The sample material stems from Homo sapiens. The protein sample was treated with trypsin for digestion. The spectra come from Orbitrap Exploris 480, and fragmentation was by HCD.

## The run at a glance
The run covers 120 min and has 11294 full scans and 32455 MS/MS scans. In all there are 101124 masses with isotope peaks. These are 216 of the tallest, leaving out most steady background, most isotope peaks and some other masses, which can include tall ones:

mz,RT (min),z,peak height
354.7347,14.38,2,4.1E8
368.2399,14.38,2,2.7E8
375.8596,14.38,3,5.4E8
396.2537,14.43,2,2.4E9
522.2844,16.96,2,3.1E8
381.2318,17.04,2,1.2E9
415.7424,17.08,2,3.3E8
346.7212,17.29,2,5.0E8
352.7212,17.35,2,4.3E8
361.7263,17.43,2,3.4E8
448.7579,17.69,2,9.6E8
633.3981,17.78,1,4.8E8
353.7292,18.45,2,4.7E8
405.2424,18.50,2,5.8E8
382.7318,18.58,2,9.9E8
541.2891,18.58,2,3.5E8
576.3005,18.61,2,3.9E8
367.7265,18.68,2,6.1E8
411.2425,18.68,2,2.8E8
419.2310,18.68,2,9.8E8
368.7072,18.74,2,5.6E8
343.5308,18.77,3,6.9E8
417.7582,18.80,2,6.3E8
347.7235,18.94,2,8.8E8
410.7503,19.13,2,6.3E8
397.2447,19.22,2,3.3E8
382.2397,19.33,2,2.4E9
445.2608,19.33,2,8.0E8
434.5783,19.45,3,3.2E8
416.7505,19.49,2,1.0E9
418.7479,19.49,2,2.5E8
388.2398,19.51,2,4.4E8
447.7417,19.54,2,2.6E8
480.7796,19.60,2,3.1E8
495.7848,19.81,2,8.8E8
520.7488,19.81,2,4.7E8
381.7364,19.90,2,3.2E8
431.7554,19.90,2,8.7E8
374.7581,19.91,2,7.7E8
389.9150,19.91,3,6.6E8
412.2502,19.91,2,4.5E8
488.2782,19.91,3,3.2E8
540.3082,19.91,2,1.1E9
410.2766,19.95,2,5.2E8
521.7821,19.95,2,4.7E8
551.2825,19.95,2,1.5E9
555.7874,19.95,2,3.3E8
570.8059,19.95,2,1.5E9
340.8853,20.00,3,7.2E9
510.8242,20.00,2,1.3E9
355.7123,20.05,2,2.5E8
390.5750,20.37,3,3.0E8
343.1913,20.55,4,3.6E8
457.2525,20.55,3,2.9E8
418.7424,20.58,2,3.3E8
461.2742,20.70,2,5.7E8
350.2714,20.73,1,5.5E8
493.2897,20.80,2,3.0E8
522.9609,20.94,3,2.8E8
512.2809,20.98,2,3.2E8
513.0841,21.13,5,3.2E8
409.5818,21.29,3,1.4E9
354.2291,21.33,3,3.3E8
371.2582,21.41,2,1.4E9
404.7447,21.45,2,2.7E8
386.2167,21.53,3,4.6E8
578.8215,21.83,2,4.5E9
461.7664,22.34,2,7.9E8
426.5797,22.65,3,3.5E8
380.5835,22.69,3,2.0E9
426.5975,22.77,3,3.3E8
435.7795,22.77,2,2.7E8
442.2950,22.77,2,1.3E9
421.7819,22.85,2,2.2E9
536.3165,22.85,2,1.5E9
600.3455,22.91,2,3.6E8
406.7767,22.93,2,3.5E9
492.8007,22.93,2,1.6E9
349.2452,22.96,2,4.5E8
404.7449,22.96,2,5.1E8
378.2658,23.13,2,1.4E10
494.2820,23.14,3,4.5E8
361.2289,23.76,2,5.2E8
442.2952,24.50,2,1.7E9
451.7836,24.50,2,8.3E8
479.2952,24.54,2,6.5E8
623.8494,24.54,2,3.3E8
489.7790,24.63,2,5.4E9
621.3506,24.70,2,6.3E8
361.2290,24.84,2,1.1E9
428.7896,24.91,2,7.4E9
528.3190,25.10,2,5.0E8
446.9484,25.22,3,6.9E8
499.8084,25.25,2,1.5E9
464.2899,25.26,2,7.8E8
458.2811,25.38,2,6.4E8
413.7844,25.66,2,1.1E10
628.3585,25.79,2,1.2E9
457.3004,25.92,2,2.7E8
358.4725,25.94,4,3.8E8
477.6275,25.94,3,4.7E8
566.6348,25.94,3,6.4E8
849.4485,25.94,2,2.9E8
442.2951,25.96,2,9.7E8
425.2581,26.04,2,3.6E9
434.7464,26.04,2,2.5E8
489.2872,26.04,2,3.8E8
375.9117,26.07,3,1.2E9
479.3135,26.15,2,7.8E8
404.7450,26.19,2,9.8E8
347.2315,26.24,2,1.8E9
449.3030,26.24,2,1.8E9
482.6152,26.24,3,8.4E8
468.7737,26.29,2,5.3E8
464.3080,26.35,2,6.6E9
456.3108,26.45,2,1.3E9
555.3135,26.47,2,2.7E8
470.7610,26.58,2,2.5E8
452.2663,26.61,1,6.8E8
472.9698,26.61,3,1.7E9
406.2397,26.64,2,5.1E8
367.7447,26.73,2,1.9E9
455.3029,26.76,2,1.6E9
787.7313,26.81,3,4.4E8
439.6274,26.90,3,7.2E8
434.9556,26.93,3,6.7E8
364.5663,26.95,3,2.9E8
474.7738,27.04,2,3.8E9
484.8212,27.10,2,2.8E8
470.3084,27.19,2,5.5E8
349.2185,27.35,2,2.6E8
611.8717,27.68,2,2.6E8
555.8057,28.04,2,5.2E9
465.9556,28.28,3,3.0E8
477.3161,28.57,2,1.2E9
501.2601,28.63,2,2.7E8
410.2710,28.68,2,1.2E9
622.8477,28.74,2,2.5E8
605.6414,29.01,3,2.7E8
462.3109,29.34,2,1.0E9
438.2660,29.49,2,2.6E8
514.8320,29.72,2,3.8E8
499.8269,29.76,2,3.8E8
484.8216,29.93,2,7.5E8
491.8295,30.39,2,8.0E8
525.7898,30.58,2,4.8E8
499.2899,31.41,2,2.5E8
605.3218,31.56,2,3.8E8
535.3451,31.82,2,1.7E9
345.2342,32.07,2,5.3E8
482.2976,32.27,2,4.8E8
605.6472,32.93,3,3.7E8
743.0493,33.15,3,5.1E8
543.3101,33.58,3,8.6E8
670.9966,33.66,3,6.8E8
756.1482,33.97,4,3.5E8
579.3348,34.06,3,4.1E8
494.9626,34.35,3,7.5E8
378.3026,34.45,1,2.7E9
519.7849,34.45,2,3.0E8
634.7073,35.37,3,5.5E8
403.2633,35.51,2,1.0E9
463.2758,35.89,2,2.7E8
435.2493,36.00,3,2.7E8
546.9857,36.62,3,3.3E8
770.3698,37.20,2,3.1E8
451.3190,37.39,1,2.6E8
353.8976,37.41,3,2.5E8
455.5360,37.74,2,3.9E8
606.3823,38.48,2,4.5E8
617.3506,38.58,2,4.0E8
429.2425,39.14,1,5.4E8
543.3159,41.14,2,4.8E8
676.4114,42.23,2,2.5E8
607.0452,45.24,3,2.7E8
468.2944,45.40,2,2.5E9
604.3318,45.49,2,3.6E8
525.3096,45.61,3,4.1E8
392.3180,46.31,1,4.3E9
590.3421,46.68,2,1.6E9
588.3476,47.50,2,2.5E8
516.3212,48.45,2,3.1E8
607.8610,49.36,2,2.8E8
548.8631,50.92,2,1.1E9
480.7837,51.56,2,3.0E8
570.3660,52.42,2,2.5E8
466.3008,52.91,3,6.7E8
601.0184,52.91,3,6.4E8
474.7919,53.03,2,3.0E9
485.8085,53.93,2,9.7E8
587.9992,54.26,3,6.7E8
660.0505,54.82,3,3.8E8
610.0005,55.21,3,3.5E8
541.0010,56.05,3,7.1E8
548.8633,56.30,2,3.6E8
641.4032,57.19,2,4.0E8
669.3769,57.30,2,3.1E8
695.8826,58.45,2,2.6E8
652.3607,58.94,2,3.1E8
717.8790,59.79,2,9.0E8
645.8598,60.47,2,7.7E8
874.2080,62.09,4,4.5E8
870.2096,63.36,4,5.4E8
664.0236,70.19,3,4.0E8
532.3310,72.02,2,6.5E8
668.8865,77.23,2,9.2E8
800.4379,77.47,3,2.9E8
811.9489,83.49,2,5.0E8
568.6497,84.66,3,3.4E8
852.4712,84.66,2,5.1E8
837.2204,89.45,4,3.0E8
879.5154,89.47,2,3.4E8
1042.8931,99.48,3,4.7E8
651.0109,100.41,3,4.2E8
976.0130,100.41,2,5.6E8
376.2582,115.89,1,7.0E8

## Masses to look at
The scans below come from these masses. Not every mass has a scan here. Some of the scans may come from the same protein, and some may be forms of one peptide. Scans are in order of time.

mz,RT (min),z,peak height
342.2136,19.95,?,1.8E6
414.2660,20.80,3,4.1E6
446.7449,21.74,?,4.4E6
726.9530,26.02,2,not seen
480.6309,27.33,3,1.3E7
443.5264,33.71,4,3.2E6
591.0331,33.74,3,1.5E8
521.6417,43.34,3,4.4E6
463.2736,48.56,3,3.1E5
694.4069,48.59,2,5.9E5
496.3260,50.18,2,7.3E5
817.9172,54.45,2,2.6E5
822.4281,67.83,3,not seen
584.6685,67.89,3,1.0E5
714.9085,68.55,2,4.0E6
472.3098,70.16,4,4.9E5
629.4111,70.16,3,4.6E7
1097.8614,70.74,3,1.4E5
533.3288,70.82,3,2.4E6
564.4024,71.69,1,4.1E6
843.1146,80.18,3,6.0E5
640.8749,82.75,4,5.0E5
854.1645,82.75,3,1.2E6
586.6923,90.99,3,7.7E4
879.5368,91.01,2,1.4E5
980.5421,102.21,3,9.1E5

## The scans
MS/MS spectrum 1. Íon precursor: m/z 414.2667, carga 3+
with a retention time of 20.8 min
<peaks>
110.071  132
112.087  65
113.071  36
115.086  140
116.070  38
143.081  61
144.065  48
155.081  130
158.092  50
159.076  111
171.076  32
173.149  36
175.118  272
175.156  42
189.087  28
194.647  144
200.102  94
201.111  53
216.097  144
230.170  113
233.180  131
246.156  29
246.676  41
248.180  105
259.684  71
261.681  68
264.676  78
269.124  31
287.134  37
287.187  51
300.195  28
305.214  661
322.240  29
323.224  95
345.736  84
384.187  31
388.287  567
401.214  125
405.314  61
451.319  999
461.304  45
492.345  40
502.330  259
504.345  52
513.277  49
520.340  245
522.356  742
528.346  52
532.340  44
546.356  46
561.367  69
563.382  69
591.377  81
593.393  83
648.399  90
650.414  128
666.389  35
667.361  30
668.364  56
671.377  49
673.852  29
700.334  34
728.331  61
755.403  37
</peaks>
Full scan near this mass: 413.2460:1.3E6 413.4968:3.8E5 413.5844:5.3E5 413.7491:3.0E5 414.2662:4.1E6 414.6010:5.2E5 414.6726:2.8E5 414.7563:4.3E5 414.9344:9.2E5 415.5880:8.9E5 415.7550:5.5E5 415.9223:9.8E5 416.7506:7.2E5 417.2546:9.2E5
Plausible peptides:
  K[TMTpro]SAGAAK[TMTpro] - medium
  [TMTpro]-KSAGAAK[TMTpro] - very low
The peaks do not settle the modification site.
Protein: Histone H1.4 (H1-4, P10412), if the peptide is right
Annotation, taking the likeliest candidate: 200.10 [internal AGA] | 216.10 [internal SAG] | 261.68 [y(2)++] | 287.13 [internal SAGA] | 287.19 [b(3)-H2O++] | 305.21 [intact tag] | 405.31 [a(1)] | 451.32 [y(1)] | 492.35 [a(2)] | 502.33 [b(2)-H2O] | 504.35 [y(2)-H2O] | 520.34 [b(2)] | 522.36 [y(2)] | 563.38 [a(3)] | 591.38 [b(3)] | 593.39 [y(3)] | 648.40 [b(4)] | 650.41 [y(4)]

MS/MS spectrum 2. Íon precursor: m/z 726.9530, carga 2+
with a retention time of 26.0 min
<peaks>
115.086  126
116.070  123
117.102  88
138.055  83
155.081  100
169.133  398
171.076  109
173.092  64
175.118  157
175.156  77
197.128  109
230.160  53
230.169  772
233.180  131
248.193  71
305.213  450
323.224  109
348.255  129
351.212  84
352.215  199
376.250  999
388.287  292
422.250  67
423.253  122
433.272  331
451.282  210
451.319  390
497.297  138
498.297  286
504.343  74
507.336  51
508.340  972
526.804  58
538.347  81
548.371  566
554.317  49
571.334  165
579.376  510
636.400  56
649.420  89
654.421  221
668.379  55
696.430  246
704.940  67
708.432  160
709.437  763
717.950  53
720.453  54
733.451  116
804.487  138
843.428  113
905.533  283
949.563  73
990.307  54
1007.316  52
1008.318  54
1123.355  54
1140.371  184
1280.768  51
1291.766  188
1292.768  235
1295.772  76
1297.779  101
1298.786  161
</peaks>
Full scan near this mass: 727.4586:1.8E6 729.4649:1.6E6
Plausible peptides:
  K[TMTpro]ATGAATPK[TMTpro] - low
  [TMTpro]-KATGAATPK[TMTpro] - very low
The peaks do not settle the modification site.
Protein: Histone H1.4 (H1-4, P10412), if the peptide is right
Annotation, taking the likeliest candidate: 305.21 [intact tag] | 352.22 [y(4)-NH3++] | 451.32 [y(1)] | 504.34 [b(2)] | 548.37 [y(2)] | 649.42 [y(3)] | 717.95 [precursor-H2O++] | 720.45 [y(4)] | 733.45 [b(5)] | 804.49 [b(6)] | 905.53 [b(7)] | 949.56 [y(7)]

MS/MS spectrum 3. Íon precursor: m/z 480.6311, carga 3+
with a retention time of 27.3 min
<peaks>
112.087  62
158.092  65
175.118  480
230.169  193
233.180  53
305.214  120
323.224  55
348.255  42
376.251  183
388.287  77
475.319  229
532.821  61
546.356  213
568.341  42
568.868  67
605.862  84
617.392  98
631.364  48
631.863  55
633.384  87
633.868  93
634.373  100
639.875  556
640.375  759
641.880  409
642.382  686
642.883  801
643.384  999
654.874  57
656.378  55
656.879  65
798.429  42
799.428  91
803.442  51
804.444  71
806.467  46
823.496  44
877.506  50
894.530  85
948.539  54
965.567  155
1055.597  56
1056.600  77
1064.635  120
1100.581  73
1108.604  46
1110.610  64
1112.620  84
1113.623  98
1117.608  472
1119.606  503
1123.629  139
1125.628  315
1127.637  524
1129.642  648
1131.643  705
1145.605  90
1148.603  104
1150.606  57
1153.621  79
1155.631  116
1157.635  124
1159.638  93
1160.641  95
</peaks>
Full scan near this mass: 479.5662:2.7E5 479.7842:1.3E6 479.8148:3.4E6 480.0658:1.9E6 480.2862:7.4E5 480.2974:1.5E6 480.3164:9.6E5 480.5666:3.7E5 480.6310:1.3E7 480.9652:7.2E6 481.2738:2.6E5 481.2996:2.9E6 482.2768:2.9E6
Plausible peptides:
  [TMTpro]-AVAASK[TMTpro]ER - high
Protein: Histone H1.4 (H1-4, P10412) (or a close relative)
Annotation: 112.09 [Imm-R-NH3] | 158.09 [y(1)-NH3] | 175.12 [y(1)] | 305.21 [intact tag] | 348.26 [a(1)] | 376.25 [b(1)] | 475.32 [b(2)] | 532.82 [y(7)++] | 546.36 [b(3)] | 568.87 [b(6)++] | 617.39 [b(4)] | 633.38 [b(7)++] | 806.47 [y(4)-NH3] | 823.50 [y(4)] | 877.51 [y(5)-NH3] | 894.53 [y(5)] | 948.54 [y(6)-NH3] | 965.57 [y(6)] | 1064.64 [y(7)]

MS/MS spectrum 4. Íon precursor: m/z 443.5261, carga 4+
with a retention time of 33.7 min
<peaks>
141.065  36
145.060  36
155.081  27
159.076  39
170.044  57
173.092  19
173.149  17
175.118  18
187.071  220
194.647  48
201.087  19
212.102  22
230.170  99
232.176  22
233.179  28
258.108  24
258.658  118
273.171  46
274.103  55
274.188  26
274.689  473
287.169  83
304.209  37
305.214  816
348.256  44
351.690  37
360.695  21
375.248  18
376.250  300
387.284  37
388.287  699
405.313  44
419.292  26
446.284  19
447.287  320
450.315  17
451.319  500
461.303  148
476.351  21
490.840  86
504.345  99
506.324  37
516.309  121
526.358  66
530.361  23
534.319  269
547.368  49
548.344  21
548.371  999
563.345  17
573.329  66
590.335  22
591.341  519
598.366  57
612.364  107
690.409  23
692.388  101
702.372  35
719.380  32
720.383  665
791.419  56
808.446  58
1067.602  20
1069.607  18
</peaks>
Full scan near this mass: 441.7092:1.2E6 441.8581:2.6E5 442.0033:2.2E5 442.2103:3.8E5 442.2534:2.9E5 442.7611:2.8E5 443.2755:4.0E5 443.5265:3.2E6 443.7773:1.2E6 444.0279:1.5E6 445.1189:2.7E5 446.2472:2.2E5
Plausible peptides:
  [TMTpro]-AASGEAK[TMTpro]PK[TMTpro] - high
Protein: Histone H1.4 (H1-4, P10412) (or a close relative)
Annotation: 141.07 [internal AS-H2O] | 145.06 [internal SG] | 159.08 [internal AS] | 173.09 [internal EA-CO] | 187.07 [internal GE] | 201.09 [internal EA] | 258.11 [internal GEA] | 274.10 [internal SGE] | 274.69 [y(2)++] | 305.21 [intact tag] | 348.26 [a(1)] | 376.25 [b(1)] | 419.29 [a(2)] | 447.29 [b(2)] | 451.32 [y(1)] | 476.35 [internal AK[TMTpro]-CO] | 490.84 [y(3)++] | 504.35 [internal AK[TMTpro]] | 506.32 [a(3)] | 516.31 [b(3)-H2O] | 526.36 [y(4)++] | 530.36 [y(2)-H2O] | 534.32 [b(3)] | 548.37 [y(2)] | 563.35 [a(4)] | 573.33 [b(4)-H2O] | 591.34 [b(4)] | 612.36 [b(7)++] | 690.41 [internal GEAK[TMTpro]] | 692.39 [a(5)] | 702.37 [b(5)-H2O] | 720.38 [b(5)] | 791.42 [b(6)]

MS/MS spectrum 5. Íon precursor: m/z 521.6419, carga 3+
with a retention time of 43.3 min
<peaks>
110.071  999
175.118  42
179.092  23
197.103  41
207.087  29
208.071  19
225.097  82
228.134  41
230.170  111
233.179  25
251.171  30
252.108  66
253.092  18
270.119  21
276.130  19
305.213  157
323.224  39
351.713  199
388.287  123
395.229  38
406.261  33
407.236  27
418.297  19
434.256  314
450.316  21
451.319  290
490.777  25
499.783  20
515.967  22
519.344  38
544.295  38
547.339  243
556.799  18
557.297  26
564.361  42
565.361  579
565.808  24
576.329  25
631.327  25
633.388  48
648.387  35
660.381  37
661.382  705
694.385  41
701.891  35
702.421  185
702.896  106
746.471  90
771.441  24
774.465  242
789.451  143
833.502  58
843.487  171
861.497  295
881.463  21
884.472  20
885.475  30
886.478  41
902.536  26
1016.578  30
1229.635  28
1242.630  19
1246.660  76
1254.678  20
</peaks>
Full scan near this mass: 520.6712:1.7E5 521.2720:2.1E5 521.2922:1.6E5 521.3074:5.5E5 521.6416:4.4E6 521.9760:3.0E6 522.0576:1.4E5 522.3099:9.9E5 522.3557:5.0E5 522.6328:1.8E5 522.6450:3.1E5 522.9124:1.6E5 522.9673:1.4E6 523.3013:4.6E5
Plausible peptides:
  [TMTpro]-EINLSHNK[TMTpro] - high
Protein: Osteomodulin (OMD, Q99983)
Annotation: 110.07 [Imm-H] | 197.10 [internal SH-CO] | 207.09 [internal SH-H2O] | 225.10 [internal SH] | 228.13 [internal IN] | 252.11 [internal HN] | 305.21 [intact tag] | 351.71 [y(3)++] | 395.23 [y(4)++] | 406.26 [a(1)] | 434.26 [b(1)] | 451.32 [y(1)] | 490.78 [b(6)-H2O++] | 499.78 [b(6)++] | 515.97 [precursor-NH3+++] | 519.34 [a(2)] | 547.34 [b(2)] | 556.80 [b(7)++] | 565.36 [y(2)] | 633.39 [a(3)] | 661.38 [b(3)] | 702.42 [y(3)] | 746.47 [a(4)] | 771.44 [y(4)-H2O] | 774.47 [b(4)] | 789.45 [y(4)] | 833.50 [a(5)] | 843.49 [b(5)-H2O] | 861.50 [b(5)] | 902.54 [y(5)] | 1016.58 [y(6)]

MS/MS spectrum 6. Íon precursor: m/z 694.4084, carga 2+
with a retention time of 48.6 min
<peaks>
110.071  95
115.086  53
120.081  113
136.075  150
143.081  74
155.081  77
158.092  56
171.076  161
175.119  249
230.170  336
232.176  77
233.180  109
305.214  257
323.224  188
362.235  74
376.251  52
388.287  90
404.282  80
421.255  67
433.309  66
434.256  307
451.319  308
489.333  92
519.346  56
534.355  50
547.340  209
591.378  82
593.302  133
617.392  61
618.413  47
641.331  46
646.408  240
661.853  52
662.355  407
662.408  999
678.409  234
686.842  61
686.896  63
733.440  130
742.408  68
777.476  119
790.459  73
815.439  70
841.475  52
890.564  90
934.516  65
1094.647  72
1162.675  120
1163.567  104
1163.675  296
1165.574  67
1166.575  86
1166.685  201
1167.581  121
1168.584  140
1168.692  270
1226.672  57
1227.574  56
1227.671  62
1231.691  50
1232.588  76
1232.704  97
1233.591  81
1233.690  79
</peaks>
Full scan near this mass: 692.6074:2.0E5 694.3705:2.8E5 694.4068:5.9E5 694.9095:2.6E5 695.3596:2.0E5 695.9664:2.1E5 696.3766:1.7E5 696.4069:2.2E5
Plausible peptides:
  [TMTpro]-EIVSGM[Oxidation]K[TMTpro] - high
Protein: Rho GDP-dissociation inhibitor 1 (ARHGDIA, P52565)
Annotation: 305.21 [intact tag] | 433.31 [y(1)-H2O] | 434.26 [b(1)] | 451.32 [y(1)] | 519.35 [a(2)] | 534.36 [y(2)-CH4SO] | 547.34 [b(2)] | 591.38 [y(3)-CH4SO] | 618.41 [a(3)] | 646.41 [b(3)] | 662.41 [precursor-CH4SO++] | 678.41 [y(4)-CH4SO] | 733.44 [b(4)] | 742.41 [y(4)] | 777.48 [y(5)-CH4SO] | 790.46 [b(5)] | 841.48 [y(5)] | 890.56 [y(6)-CH4SO]

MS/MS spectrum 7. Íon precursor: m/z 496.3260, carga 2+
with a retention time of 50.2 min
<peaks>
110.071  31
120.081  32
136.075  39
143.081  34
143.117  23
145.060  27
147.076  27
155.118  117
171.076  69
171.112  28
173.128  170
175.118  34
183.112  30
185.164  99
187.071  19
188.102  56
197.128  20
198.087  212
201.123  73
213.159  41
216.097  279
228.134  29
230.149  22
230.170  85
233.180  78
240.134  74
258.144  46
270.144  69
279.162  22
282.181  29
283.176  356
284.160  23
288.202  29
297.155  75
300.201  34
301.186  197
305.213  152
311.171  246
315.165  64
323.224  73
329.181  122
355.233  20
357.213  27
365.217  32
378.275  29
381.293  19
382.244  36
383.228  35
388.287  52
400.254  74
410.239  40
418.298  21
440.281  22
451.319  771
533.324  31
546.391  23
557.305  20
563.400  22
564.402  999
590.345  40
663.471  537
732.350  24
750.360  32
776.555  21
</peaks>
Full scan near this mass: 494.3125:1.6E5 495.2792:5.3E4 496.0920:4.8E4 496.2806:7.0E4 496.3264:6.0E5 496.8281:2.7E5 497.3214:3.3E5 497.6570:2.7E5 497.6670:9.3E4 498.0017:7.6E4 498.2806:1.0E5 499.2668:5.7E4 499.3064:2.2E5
Plausible peptides:
  AGSIVLK[TMTpro] - fairly high
Protein: Actin-related protein 2/3 complex subunit 5 (ARPC5, O15511)
Annotation: 145.06 [internal GS] | 173.13 [internal SI-CO] | 183.11 [internal SI-H2O] | 185.16 [internal IV-CO] | 188.10 [a(3)] | 198.09 [b(3)-H2O] | 201.12 [internal SI] | 213.16 [internal IV] | 216.10 [b(3)] | 240.13 [internal GSI-H2O] | 258.14 [internal GSI] | 301.19 [a(4)] | 305.21 [intact tag] | 311.17 [b(4)-H2O] | 329.18 [b(4)] | 357.21 [internal GSIV] | 410.24 [b(5)-H2O] | 451.32 [y(1)] | 546.39 [y(2)-H2O] | 564.40 [y(2)] | 663.47 [y(3)] | 776.56 [y(4)]

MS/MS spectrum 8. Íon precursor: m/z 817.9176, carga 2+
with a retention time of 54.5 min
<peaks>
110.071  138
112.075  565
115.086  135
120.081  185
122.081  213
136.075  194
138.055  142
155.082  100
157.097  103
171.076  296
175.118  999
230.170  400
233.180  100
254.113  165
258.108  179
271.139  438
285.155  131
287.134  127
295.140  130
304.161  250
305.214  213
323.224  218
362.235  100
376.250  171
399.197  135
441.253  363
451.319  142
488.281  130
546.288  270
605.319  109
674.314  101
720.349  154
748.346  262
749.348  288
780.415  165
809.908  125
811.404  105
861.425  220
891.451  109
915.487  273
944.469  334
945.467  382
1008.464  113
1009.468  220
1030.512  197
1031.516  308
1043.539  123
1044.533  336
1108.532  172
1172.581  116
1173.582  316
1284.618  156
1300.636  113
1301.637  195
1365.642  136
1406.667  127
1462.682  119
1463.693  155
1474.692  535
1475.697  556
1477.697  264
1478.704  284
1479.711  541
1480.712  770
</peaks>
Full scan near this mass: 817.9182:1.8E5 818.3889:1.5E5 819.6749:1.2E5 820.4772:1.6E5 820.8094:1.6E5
Plausible peptides:
  [TMTpro]-ANDDVAQEIAER - medium
Protein: Protein O-glucosyltransferase 1 (POGLUT1, Q8NBL1), if the peptide is right
Annotation: 175.12 [y(1)] | 287.13 [y(2)-NH3] | 304.16 [y(2)] | 305.21 [intact tag] | 376.25 [b(1)] | 488.28 [y(4)] | 605.32 [b(3)] | 720.35 [b(4)] | 915.49 [y(8)] | 1030.51 [y(9)]

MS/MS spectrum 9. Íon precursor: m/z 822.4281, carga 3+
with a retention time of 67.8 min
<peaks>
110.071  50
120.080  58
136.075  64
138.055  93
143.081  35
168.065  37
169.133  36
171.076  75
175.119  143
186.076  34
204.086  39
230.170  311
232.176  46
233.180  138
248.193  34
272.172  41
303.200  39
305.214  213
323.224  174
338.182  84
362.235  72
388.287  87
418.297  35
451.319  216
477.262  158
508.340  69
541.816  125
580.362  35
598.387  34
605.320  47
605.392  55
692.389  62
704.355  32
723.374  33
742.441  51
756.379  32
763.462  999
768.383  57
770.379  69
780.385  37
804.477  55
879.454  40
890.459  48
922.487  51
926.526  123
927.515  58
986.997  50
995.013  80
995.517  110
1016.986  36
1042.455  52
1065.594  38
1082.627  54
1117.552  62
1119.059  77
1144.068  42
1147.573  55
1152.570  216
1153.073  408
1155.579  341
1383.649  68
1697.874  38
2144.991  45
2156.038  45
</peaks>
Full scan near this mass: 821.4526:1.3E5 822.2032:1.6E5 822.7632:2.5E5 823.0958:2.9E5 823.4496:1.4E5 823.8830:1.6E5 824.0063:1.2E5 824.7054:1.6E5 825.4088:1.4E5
Plausible peptides:
  [TMTpro]-GDQYC[Carbamidomethyl]GGLLDRPSGSFK[TMTpro] - high
Protein: Procollagen C-endopeptidase enhancer 2 (PCOLCE2, Q9UKZ9)
Annotation: 120.08 [Imm-F] | 136.08 [Imm-Y] | 305.21 [intact tag] | 362.24 [b(1)] | 451.32 [y(1)] | 477.26 [b(2)] | 541.82 [y(7)++] | 598.39 [y(2)] | 605.32 [b(3)] | 742.44 [y(4)] | 768.38 [b(4)] | 770.38 [b(11)++] | 926.53 [y(6)] | 995.01 [y(15)++] | 995.52 [y(15)++ isotope] | 1042.46 [b(7)] | 1065.59 [y(7)-NH3] | 1082.63 [y(7)] | 1383.65 [b(10)]

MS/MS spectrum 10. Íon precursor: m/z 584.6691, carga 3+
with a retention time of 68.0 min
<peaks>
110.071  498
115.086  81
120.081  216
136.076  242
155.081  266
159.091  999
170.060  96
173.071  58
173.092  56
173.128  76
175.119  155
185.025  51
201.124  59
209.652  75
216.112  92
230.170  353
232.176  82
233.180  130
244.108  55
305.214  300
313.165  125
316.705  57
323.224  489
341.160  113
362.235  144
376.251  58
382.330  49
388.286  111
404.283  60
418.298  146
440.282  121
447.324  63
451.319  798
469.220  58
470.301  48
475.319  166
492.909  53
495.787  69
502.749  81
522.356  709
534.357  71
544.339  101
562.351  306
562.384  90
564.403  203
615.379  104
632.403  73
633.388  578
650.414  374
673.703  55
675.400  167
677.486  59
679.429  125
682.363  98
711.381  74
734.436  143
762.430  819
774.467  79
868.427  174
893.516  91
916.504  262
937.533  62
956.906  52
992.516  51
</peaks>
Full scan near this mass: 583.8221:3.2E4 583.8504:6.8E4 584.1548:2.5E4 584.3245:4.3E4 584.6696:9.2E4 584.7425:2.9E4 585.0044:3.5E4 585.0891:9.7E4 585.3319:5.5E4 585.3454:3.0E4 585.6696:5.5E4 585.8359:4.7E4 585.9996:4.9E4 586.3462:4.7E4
Plausible peptides:
  [TMTpro]-GLSAEPGWQAK[TMTpro] - high
Protein: Chromogranin-A (CHGA, P10645)
Annotation: 155.08 [internal PG] | 159.09 [Imm-W] | 173.13 [internal LS-CO] | 201.12 [internal LS] | 216.11 [internal GW-CO] | 244.11 [internal GW] | 305.21 [intact tag] | 341.16 [internal PGW] | 362.24 [b(1)] | 447.32 [a(2)] | 451.32 [y(1)] | 469.22 [internal PGWQ] | 475.32 [b(2)] | 495.79 [y(6)++] | 522.36 [y(2)] | 534.36 [a(3)] | 544.34 [b(3)-H2O] | 562.35 [b(3)] | 615.38 [b(4)-H2O] | 632.40 [y(3)-H2O] | 633.39 [b(4)] | 650.41 [y(3)] | 734.44 [a(5)] | 762.43 [b(5)] | 893.52 [y(5)] | 916.50 [b(7)]

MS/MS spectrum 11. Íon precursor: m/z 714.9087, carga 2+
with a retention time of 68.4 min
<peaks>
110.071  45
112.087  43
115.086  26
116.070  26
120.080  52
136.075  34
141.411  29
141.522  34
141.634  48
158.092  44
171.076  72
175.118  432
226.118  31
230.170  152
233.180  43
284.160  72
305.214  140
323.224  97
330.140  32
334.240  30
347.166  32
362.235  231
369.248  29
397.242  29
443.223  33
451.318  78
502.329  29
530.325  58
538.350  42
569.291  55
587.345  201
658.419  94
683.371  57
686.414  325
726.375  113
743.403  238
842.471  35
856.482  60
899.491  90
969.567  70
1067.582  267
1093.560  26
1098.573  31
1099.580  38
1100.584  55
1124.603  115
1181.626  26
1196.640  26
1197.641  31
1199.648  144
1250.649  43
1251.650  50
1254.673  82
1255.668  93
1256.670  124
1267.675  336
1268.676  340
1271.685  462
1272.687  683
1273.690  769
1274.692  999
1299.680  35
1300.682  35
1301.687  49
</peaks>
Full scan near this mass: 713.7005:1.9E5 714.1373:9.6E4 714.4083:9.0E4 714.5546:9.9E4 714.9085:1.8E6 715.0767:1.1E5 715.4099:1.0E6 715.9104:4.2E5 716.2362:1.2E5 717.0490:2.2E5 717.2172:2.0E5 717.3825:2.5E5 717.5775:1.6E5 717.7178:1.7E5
Plausible peptides:
  [TMTpro]-GPAGVP[Oxidation]GLLGDR - medium
Protein: Collagen alpha-2(VIII) chain (COL8A2, P25067), if the peptide is right
Annotation: 112.09 [Imm-R-NH3] | 158.09 [y(1)-NH3] | 175.12 [y(1)] | 226.12 [internal PAG] | 284.16 [internal P[Oxidation]GL] | 305.21 [intact tag] | 330.14 [y(3)-NH3] | 334.24 [a(1)] | 347.17 [y(3)] | 362.24 [b(1)] | 397.24 [internal P[Oxidation]GLL] | 443.22 [y(4)-NH3] | 502.33 [a(3)] | 530.33 [b(3)] | 569.29 [internal P[Oxidation]GLLGD] | 587.35 [b(4)] | 658.42 [a(5)] | 686.41 [b(5)] | 726.38 [y(7)-NH3] | 743.40 [y(7)] | 842.47 [y(8)] | 856.48 [b(7)] | 899.49 [y(9)] | 969.57 [b(8)] | 1067.58 [y(11)]

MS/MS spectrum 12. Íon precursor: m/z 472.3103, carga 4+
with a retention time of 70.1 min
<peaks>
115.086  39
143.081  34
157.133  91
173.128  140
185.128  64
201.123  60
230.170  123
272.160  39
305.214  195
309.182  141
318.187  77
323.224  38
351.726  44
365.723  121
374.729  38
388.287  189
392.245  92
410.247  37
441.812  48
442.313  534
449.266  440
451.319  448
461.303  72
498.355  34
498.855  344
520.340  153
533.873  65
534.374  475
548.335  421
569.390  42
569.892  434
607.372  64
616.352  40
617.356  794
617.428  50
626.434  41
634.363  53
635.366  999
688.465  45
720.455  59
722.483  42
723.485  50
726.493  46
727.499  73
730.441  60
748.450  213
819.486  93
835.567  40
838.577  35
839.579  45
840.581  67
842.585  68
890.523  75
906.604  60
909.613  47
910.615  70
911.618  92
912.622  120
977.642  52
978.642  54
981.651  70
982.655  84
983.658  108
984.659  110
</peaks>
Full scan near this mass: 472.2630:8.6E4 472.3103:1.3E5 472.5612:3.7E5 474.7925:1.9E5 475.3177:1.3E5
Plausible peptides:
  [TMTpro]-SGVSLAALK[TMTpro]K[TMTpro] - high
Protein: Histone H1.4 (H1-4, P10412) (or a close relative)
Annotation: 115.09 [internal AA-CO] | 143.08 [internal AA] | 157.13 [internal LA-CO] | 173.13 [internal SL-CO] | 185.13 [internal LA] | 201.12 [internal SL] | 272.16 [internal SLA] | 305.21 [intact tag] | 392.25 [b(1)] | 442.31 [y(2)++] | 449.27 [b(2)] | 451.32 [y(1)] | 498.86 [y(3)++] | 520.34 [a(3)] | 534.37 [y(4)++] | 548.34 [b(3)] | 569.89 [y(5)++] | 607.37 [a(4)] | 617.36 [b(4)-H2O] | 617.43 [internal ALK[TMTpro]] | 626.43 [y(6)++] | 635.37 [b(4)] | 688.47 [internal AALK[TMTpro]] | 720.46 [a(5)] | 730.44 [b(5)-H2O] | 748.45 [b(5)] | 819.49 [b(6)] | 890.52 [b(7)]

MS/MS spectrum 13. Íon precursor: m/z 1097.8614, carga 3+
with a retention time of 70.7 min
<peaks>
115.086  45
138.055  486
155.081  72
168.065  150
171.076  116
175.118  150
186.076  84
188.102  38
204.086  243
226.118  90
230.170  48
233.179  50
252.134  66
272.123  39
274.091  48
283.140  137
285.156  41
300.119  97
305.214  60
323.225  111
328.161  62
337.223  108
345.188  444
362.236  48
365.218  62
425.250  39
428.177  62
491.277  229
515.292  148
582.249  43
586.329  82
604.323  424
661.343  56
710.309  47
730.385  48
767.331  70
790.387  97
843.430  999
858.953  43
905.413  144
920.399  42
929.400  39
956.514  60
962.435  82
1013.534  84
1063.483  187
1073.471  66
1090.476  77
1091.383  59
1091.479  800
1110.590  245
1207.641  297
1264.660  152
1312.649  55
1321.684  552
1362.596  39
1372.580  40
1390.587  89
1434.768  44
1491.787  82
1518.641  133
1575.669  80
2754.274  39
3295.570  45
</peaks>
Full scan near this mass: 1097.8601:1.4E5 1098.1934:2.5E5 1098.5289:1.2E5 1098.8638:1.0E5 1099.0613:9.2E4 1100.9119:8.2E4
Plausible peptides:
  [TMTpro]-GEP[Oxidation]GEDGEP[Oxidation]GEQGPQGLGGPPGLP[Oxidation]GSAGLP[Oxidation]GR - medium
Protein: Collagen alpha-2(VIII) chain (COL8A2, P25067), if the peptide is right
Annotation: 155.08 [internal GP] | 171.08 [internal P[Oxidation]G] | 175.12 [y(1)] | 226.12 [internal PQ] | 252.13 [internal GPP] | 283.14 [internal QGP] | 285.16 [y(6)-NH3++] | 300.12 [internal EP[Oxidation]G] | 305.21 [intact tag] | 328.16 [y(3)-NH3] | 345.19 [y(3)] | 362.24 [b(1)] | 365.22 [internal PPGL] | 428.18 [internal P[Oxidation]GEQ] | 491.28 [b(2)] | 515.29 [y(5)] | 582.25 [internal P[Oxidation]GEQGP] | 586.33 [y(6)] | 604.32 [b(3)] | 661.34 [b(4)] | 730.39 [y(8)] | 790.39 [b(5)] | 843.43 [y(9)] | 858.95 [y(19)++] | 905.41 [b(6)] | 956.51 [y(10)] | 962.44 [b(7)] | 1013.53 [y(11)] | 1063.48 [a(8)] | 1073.47 [b(8)-H2O] | 1091.48 [b(8)] | 1110.59 [y(12)] | 1207.64 [y(13)] | 1264.66 [y(14)] | 1321.68 [y(15)] | 1362.60 [a(11)] | 1372.58 [b(11)-H2O] | 1390.59 [b(11)] | 1434.77 [y(16)] | 1491.79 [y(17)] | 1518.64 [b(12)] | 1575.67 [b(13)]

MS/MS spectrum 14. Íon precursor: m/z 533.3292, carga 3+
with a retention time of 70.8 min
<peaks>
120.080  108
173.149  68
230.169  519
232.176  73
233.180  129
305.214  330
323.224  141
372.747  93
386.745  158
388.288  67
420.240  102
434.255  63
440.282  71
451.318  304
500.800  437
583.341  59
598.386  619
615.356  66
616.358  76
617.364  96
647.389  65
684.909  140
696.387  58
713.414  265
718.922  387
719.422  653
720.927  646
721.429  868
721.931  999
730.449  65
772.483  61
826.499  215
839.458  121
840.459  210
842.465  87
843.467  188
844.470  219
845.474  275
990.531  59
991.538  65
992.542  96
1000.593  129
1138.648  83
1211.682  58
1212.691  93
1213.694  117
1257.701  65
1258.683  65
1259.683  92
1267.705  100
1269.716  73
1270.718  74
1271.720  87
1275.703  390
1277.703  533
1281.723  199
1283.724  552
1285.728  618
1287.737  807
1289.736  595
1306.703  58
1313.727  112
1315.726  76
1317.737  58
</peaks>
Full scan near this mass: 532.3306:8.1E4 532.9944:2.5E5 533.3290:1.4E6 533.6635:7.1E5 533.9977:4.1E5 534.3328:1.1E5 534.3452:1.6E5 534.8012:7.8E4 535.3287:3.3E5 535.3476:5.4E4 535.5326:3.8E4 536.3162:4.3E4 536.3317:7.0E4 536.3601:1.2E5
Plausible peptides:
  LPEK[TMTpro]LDFK[TMTpro] - fairly high
Protein: Quinone oxidoreductase (CRYZ, Q08257)
Annotation: 120.08 [Imm-F] | 305.21 [intact tag] | 386.75 [b(4)++] | 451.32 [y(1)] | 500.80 [b(6)++] | 598.39 [y(2)] | 696.39 [y(3)-NH3] | 713.41 [y(3)] | 772.48 [b(4)] | 826.50 [y(4)] | 1000.59 [b(6)]

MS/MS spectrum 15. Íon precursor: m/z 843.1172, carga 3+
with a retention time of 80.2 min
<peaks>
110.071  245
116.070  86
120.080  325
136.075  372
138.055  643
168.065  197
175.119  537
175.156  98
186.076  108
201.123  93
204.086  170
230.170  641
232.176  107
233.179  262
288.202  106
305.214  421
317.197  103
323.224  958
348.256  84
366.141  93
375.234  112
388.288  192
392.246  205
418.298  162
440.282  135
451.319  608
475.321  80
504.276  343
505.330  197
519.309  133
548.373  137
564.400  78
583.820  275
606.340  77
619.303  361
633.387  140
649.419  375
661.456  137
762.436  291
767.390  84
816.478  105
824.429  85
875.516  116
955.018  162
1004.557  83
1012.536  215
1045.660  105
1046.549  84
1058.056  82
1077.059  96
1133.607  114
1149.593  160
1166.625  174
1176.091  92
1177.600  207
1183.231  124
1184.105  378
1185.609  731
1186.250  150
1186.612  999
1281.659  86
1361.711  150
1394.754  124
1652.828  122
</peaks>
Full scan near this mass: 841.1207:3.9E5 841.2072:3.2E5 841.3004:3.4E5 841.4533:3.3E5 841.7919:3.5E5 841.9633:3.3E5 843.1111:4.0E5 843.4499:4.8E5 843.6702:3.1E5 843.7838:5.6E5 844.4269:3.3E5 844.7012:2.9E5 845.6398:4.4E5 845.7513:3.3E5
Plausible peptides:
  [TMTpro]-SIQEIQ[Deamidated]ELDK[TMTpro]DDESLR - high
Protein: Rho GDP-dissociation inhibitor 1 (ARHGDIA, P52565)
Annotation: 175.12 [y(1)] | 288.20 [y(2)] | 305.21 [intact tag] | 375.23 [y(3)] | 392.25 [b(1)] | 504.28 [y(4)] | 505.33 [b(2)] | 583.82 [y(7)++] | 619.30 [y(5)] | 633.39 [b(3)] | 762.44 [b(4)] | 875.52 [b(5)] | 955.02 [b(11)++] | 1004.56 [b(6)] | 1012.54 [b(12)++] | 1077.06 [b(13)++] | 1133.61 [b(7)] | 1166.63 [y(7)] | 1281.66 [y(8)] | 1361.71 [b(9)] | 1394.75 [y(9)] | 1652.83 [y(11)]

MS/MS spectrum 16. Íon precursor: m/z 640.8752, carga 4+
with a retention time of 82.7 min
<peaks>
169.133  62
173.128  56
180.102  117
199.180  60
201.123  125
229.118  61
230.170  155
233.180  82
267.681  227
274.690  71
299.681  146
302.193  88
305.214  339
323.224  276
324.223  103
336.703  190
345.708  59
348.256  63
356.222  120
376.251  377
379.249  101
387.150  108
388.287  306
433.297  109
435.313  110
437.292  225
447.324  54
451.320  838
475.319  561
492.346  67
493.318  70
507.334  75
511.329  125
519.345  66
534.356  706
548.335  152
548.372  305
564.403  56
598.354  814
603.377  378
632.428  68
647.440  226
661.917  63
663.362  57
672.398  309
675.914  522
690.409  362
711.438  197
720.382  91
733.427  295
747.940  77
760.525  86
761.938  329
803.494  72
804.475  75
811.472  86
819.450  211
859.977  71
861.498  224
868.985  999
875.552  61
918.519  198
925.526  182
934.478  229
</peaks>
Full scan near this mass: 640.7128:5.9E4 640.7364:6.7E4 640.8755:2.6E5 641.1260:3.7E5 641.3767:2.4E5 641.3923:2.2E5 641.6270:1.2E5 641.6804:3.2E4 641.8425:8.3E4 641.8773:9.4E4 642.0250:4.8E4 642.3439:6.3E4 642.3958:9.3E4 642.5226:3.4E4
Plausible peptides:
  [TMTpro]-AVQSLDK[TMTpro]N[Deamidated]GVDLLM[Oxidation]K[TMTpro] - high
Protein: Actin-related protein 2/3 complex subunit 5 (ARPC5, O15511)
Annotation: 173.13 [internal SL-CO] | 201.12 [internal SL] | 229.12 [internal LD] | 267.68 [y(2)-CH4SO++] | 299.68 [y(2)++] | 305.21 [intact tag] | 324.22 [y(3)-CH4SO++] | 348.26 [a(1)] | 356.22 [y(3)++] | 376.25 [b(1)] | 387.15 [internal N[Deamidated]GVD] | 447.32 [a(2)] | 451.32 [y(1)] | 475.32 [b(2)] | 534.36 [y(2)-CH4SO] | 548.34 [internal DK[TMTpro]] | 598.35 [y(2)] | 603.38 [b(3)] | 647.44 [y(3)-CH4SO] | 663.36 [internal DK[TMTpro]N[Deamidated]] | 672.40 [b(4)-H2O] | 675.91 [b(7)++] | 690.41 [b(4)] | 711.44 [y(3)] | 720.38 [internal DK[TMTpro]N[Deamidated]G] | 733.43 [b(8)++] | 760.53 [y(4)-CH4SO] | 761.94 [b(9)++] | 803.49 [b(5)] | 811.47 [b(10)++] | 859.98 [b(11)-H2O++] | 868.99 [b(11)++] | 875.55 [y(5)-CH4SO] | 918.52 [b(6)] | 925.53 [b(12)++]

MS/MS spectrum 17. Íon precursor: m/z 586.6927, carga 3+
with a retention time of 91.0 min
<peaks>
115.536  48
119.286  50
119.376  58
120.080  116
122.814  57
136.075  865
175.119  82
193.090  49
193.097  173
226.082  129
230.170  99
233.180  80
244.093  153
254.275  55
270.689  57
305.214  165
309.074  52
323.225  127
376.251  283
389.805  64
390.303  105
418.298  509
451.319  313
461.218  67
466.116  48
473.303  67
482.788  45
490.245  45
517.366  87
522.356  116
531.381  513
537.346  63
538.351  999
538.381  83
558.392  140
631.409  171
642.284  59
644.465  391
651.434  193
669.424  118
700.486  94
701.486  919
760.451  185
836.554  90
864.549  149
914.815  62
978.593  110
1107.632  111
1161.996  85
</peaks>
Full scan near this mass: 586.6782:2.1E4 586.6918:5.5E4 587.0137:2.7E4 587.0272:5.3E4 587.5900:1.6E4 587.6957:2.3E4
Plausible peptides:
  [TMTpro]-LLLGYNEISK[TMTpro] - high
Protein: Osteomodulin (OMD, Q99983)
Annotation: 136.08 [Imm-Y] | 226.08 [internal NE-H2O] | 244.09 [internal NE] | 305.21 [intact tag] | 390.30 [a(1)] | 418.30 [b(1)] | 451.32 [y(1)] | 531.38 [b(2)] | 538.35 [y(2)] | 644.47 [b(3)] | 651.43 [y(3)] | 701.49 [b(4)] | 836.55 [a(5)] | 864.55 [b(5)] | 978.59 [b(6)] | 1107.63 [b(7)]

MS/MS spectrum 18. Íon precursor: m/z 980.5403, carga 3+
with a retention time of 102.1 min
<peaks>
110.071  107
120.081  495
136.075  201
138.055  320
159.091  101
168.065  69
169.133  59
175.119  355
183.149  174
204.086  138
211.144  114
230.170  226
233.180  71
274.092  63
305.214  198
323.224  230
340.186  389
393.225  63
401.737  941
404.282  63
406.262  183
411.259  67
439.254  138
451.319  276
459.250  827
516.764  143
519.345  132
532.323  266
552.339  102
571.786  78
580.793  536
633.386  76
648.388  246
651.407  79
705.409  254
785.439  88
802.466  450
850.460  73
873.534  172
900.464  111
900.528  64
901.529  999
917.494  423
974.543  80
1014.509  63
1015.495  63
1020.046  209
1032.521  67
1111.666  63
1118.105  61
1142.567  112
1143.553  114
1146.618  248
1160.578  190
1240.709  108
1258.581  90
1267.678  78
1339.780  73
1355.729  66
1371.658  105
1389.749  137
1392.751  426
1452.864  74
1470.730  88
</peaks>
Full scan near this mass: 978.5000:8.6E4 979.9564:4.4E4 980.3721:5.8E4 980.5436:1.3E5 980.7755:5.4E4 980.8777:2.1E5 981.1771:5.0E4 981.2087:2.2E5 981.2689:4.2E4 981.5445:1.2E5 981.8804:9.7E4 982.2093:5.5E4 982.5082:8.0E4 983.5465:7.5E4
Plausible peptides: not identified

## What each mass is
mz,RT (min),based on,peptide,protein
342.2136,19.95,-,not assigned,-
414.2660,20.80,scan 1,K[TMTpro]SAGAAK[TMTpro] (uncertain),"H1-4, if the peptide is right"
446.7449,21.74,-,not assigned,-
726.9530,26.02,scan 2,K[TMTpro]ATGAATPK[TMTpro] (uncertain),"H1-4, if the peptide is right"
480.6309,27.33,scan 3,[TMTpro]-AVAASK[TMTpro]ER,H1-4 (or a close relative)
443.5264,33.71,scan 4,[TMTpro]-AASGEAK[TMTpro]PK[TMTpro],H1-4 (or a close relative)
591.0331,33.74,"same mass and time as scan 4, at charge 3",[TMTpro]-AASGEAK[TMTpro]PK[TMTpro],H1-4 (or a close relative)
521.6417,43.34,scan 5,[TMTpro]-EINLSHNK[TMTpro],OMD
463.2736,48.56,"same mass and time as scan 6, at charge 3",[TMTpro]-EIVSGM[Oxidation]K[TMTpro],ARHGDIA
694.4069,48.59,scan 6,[TMTpro]-EIVSGM[Oxidation]K[TMTpro],ARHGDIA
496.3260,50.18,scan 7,AGSIVLK[TMTpro],ARPC5
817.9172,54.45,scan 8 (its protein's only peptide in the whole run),[TMTpro]-ANDDVAQEIAER (uncertain),"POGLUT1, if the peptide is right (rests on one peptide)"
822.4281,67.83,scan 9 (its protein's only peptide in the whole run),[TMTpro]-GDQYC[Carbamidomethyl]GGLLDRPSGSFK[TMTpro],PCOLCE2 (rests on one peptide)
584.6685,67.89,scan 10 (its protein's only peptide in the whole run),[TMTpro]-GLSAEPGWQAK[TMTpro],CHGA (rests on one peptide)
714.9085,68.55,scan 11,[TMTpro]-GPAGVP[Oxidation]GLLGDR (uncertain),"COL8A2, if the peptide is right"
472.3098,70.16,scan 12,[TMTpro]-SGVSLAALK[TMTpro]K[TMTpro],H1-4 (or a close relative)
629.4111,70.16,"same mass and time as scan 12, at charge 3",[TMTpro]-SGVSLAALK[TMTpro]K[TMTpro],H1-4 (or a close relative)
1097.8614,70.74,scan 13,[TMTpro]-GEP[Oxidation]GEDGEP[Oxidation]GEQGPQGLGGPPGLP[Oxidation]GSAGLP[Oxidation]GR (uncertain),"COL8A2, if the peptide is right"
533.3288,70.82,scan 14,LPEK[TMTpro]LDFK[TMTpro],CRYZ
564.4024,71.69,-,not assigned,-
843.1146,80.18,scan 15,[TMTpro]-SIQEIQ[Deamidated]ELDK[TMTpro]DDESLR,ARHGDIA
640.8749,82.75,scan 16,[TMTpro]-AVQSLDK[TMTpro]N[Deamidated]GVDLLM[Oxidation]K[TMTpro],ARPC5
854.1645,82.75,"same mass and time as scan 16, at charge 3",[TMTpro]-AVQSLDK[TMTpro]N[Deamidated]GVDLLM[Oxidation]K[TMTpro],ARPC5
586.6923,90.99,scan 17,[TMTpro]-LLLGYNEISK[TMTpro],OMD
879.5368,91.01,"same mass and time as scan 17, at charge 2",[TMTpro]-LLLGYNEISK[TMTpro],OMD
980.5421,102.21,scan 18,not assigned,-

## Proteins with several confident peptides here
- Scans 3, 4 and 12: 3 peptides of Histone H1.4 (H1-4, P10412). These scans cover residues 47-64 and 111-119 of its 219 residues. Each could also come from a close relative. Scans 1 and 2 may belong here too.
- Scans 5 and 17: 2 peptides of Osteomodulin (OMD, Q99983). These scans cover residues 119-126 and 167-176 of its 421 residues.
- Scans 6 and 15: 2 peptides of Rho GDP-dissociation inhibitor 1 (ARHGDIA, P52565). These scans cover residues 34-49 and 121-127 of its 204 residues.
- Scans 7 and 16: 2 peptides of Actin-related protein 2/3 complex subunit 5 (ARPC5, O15511). These scans cover residues 75-81 and 94-108 of its 151 residues.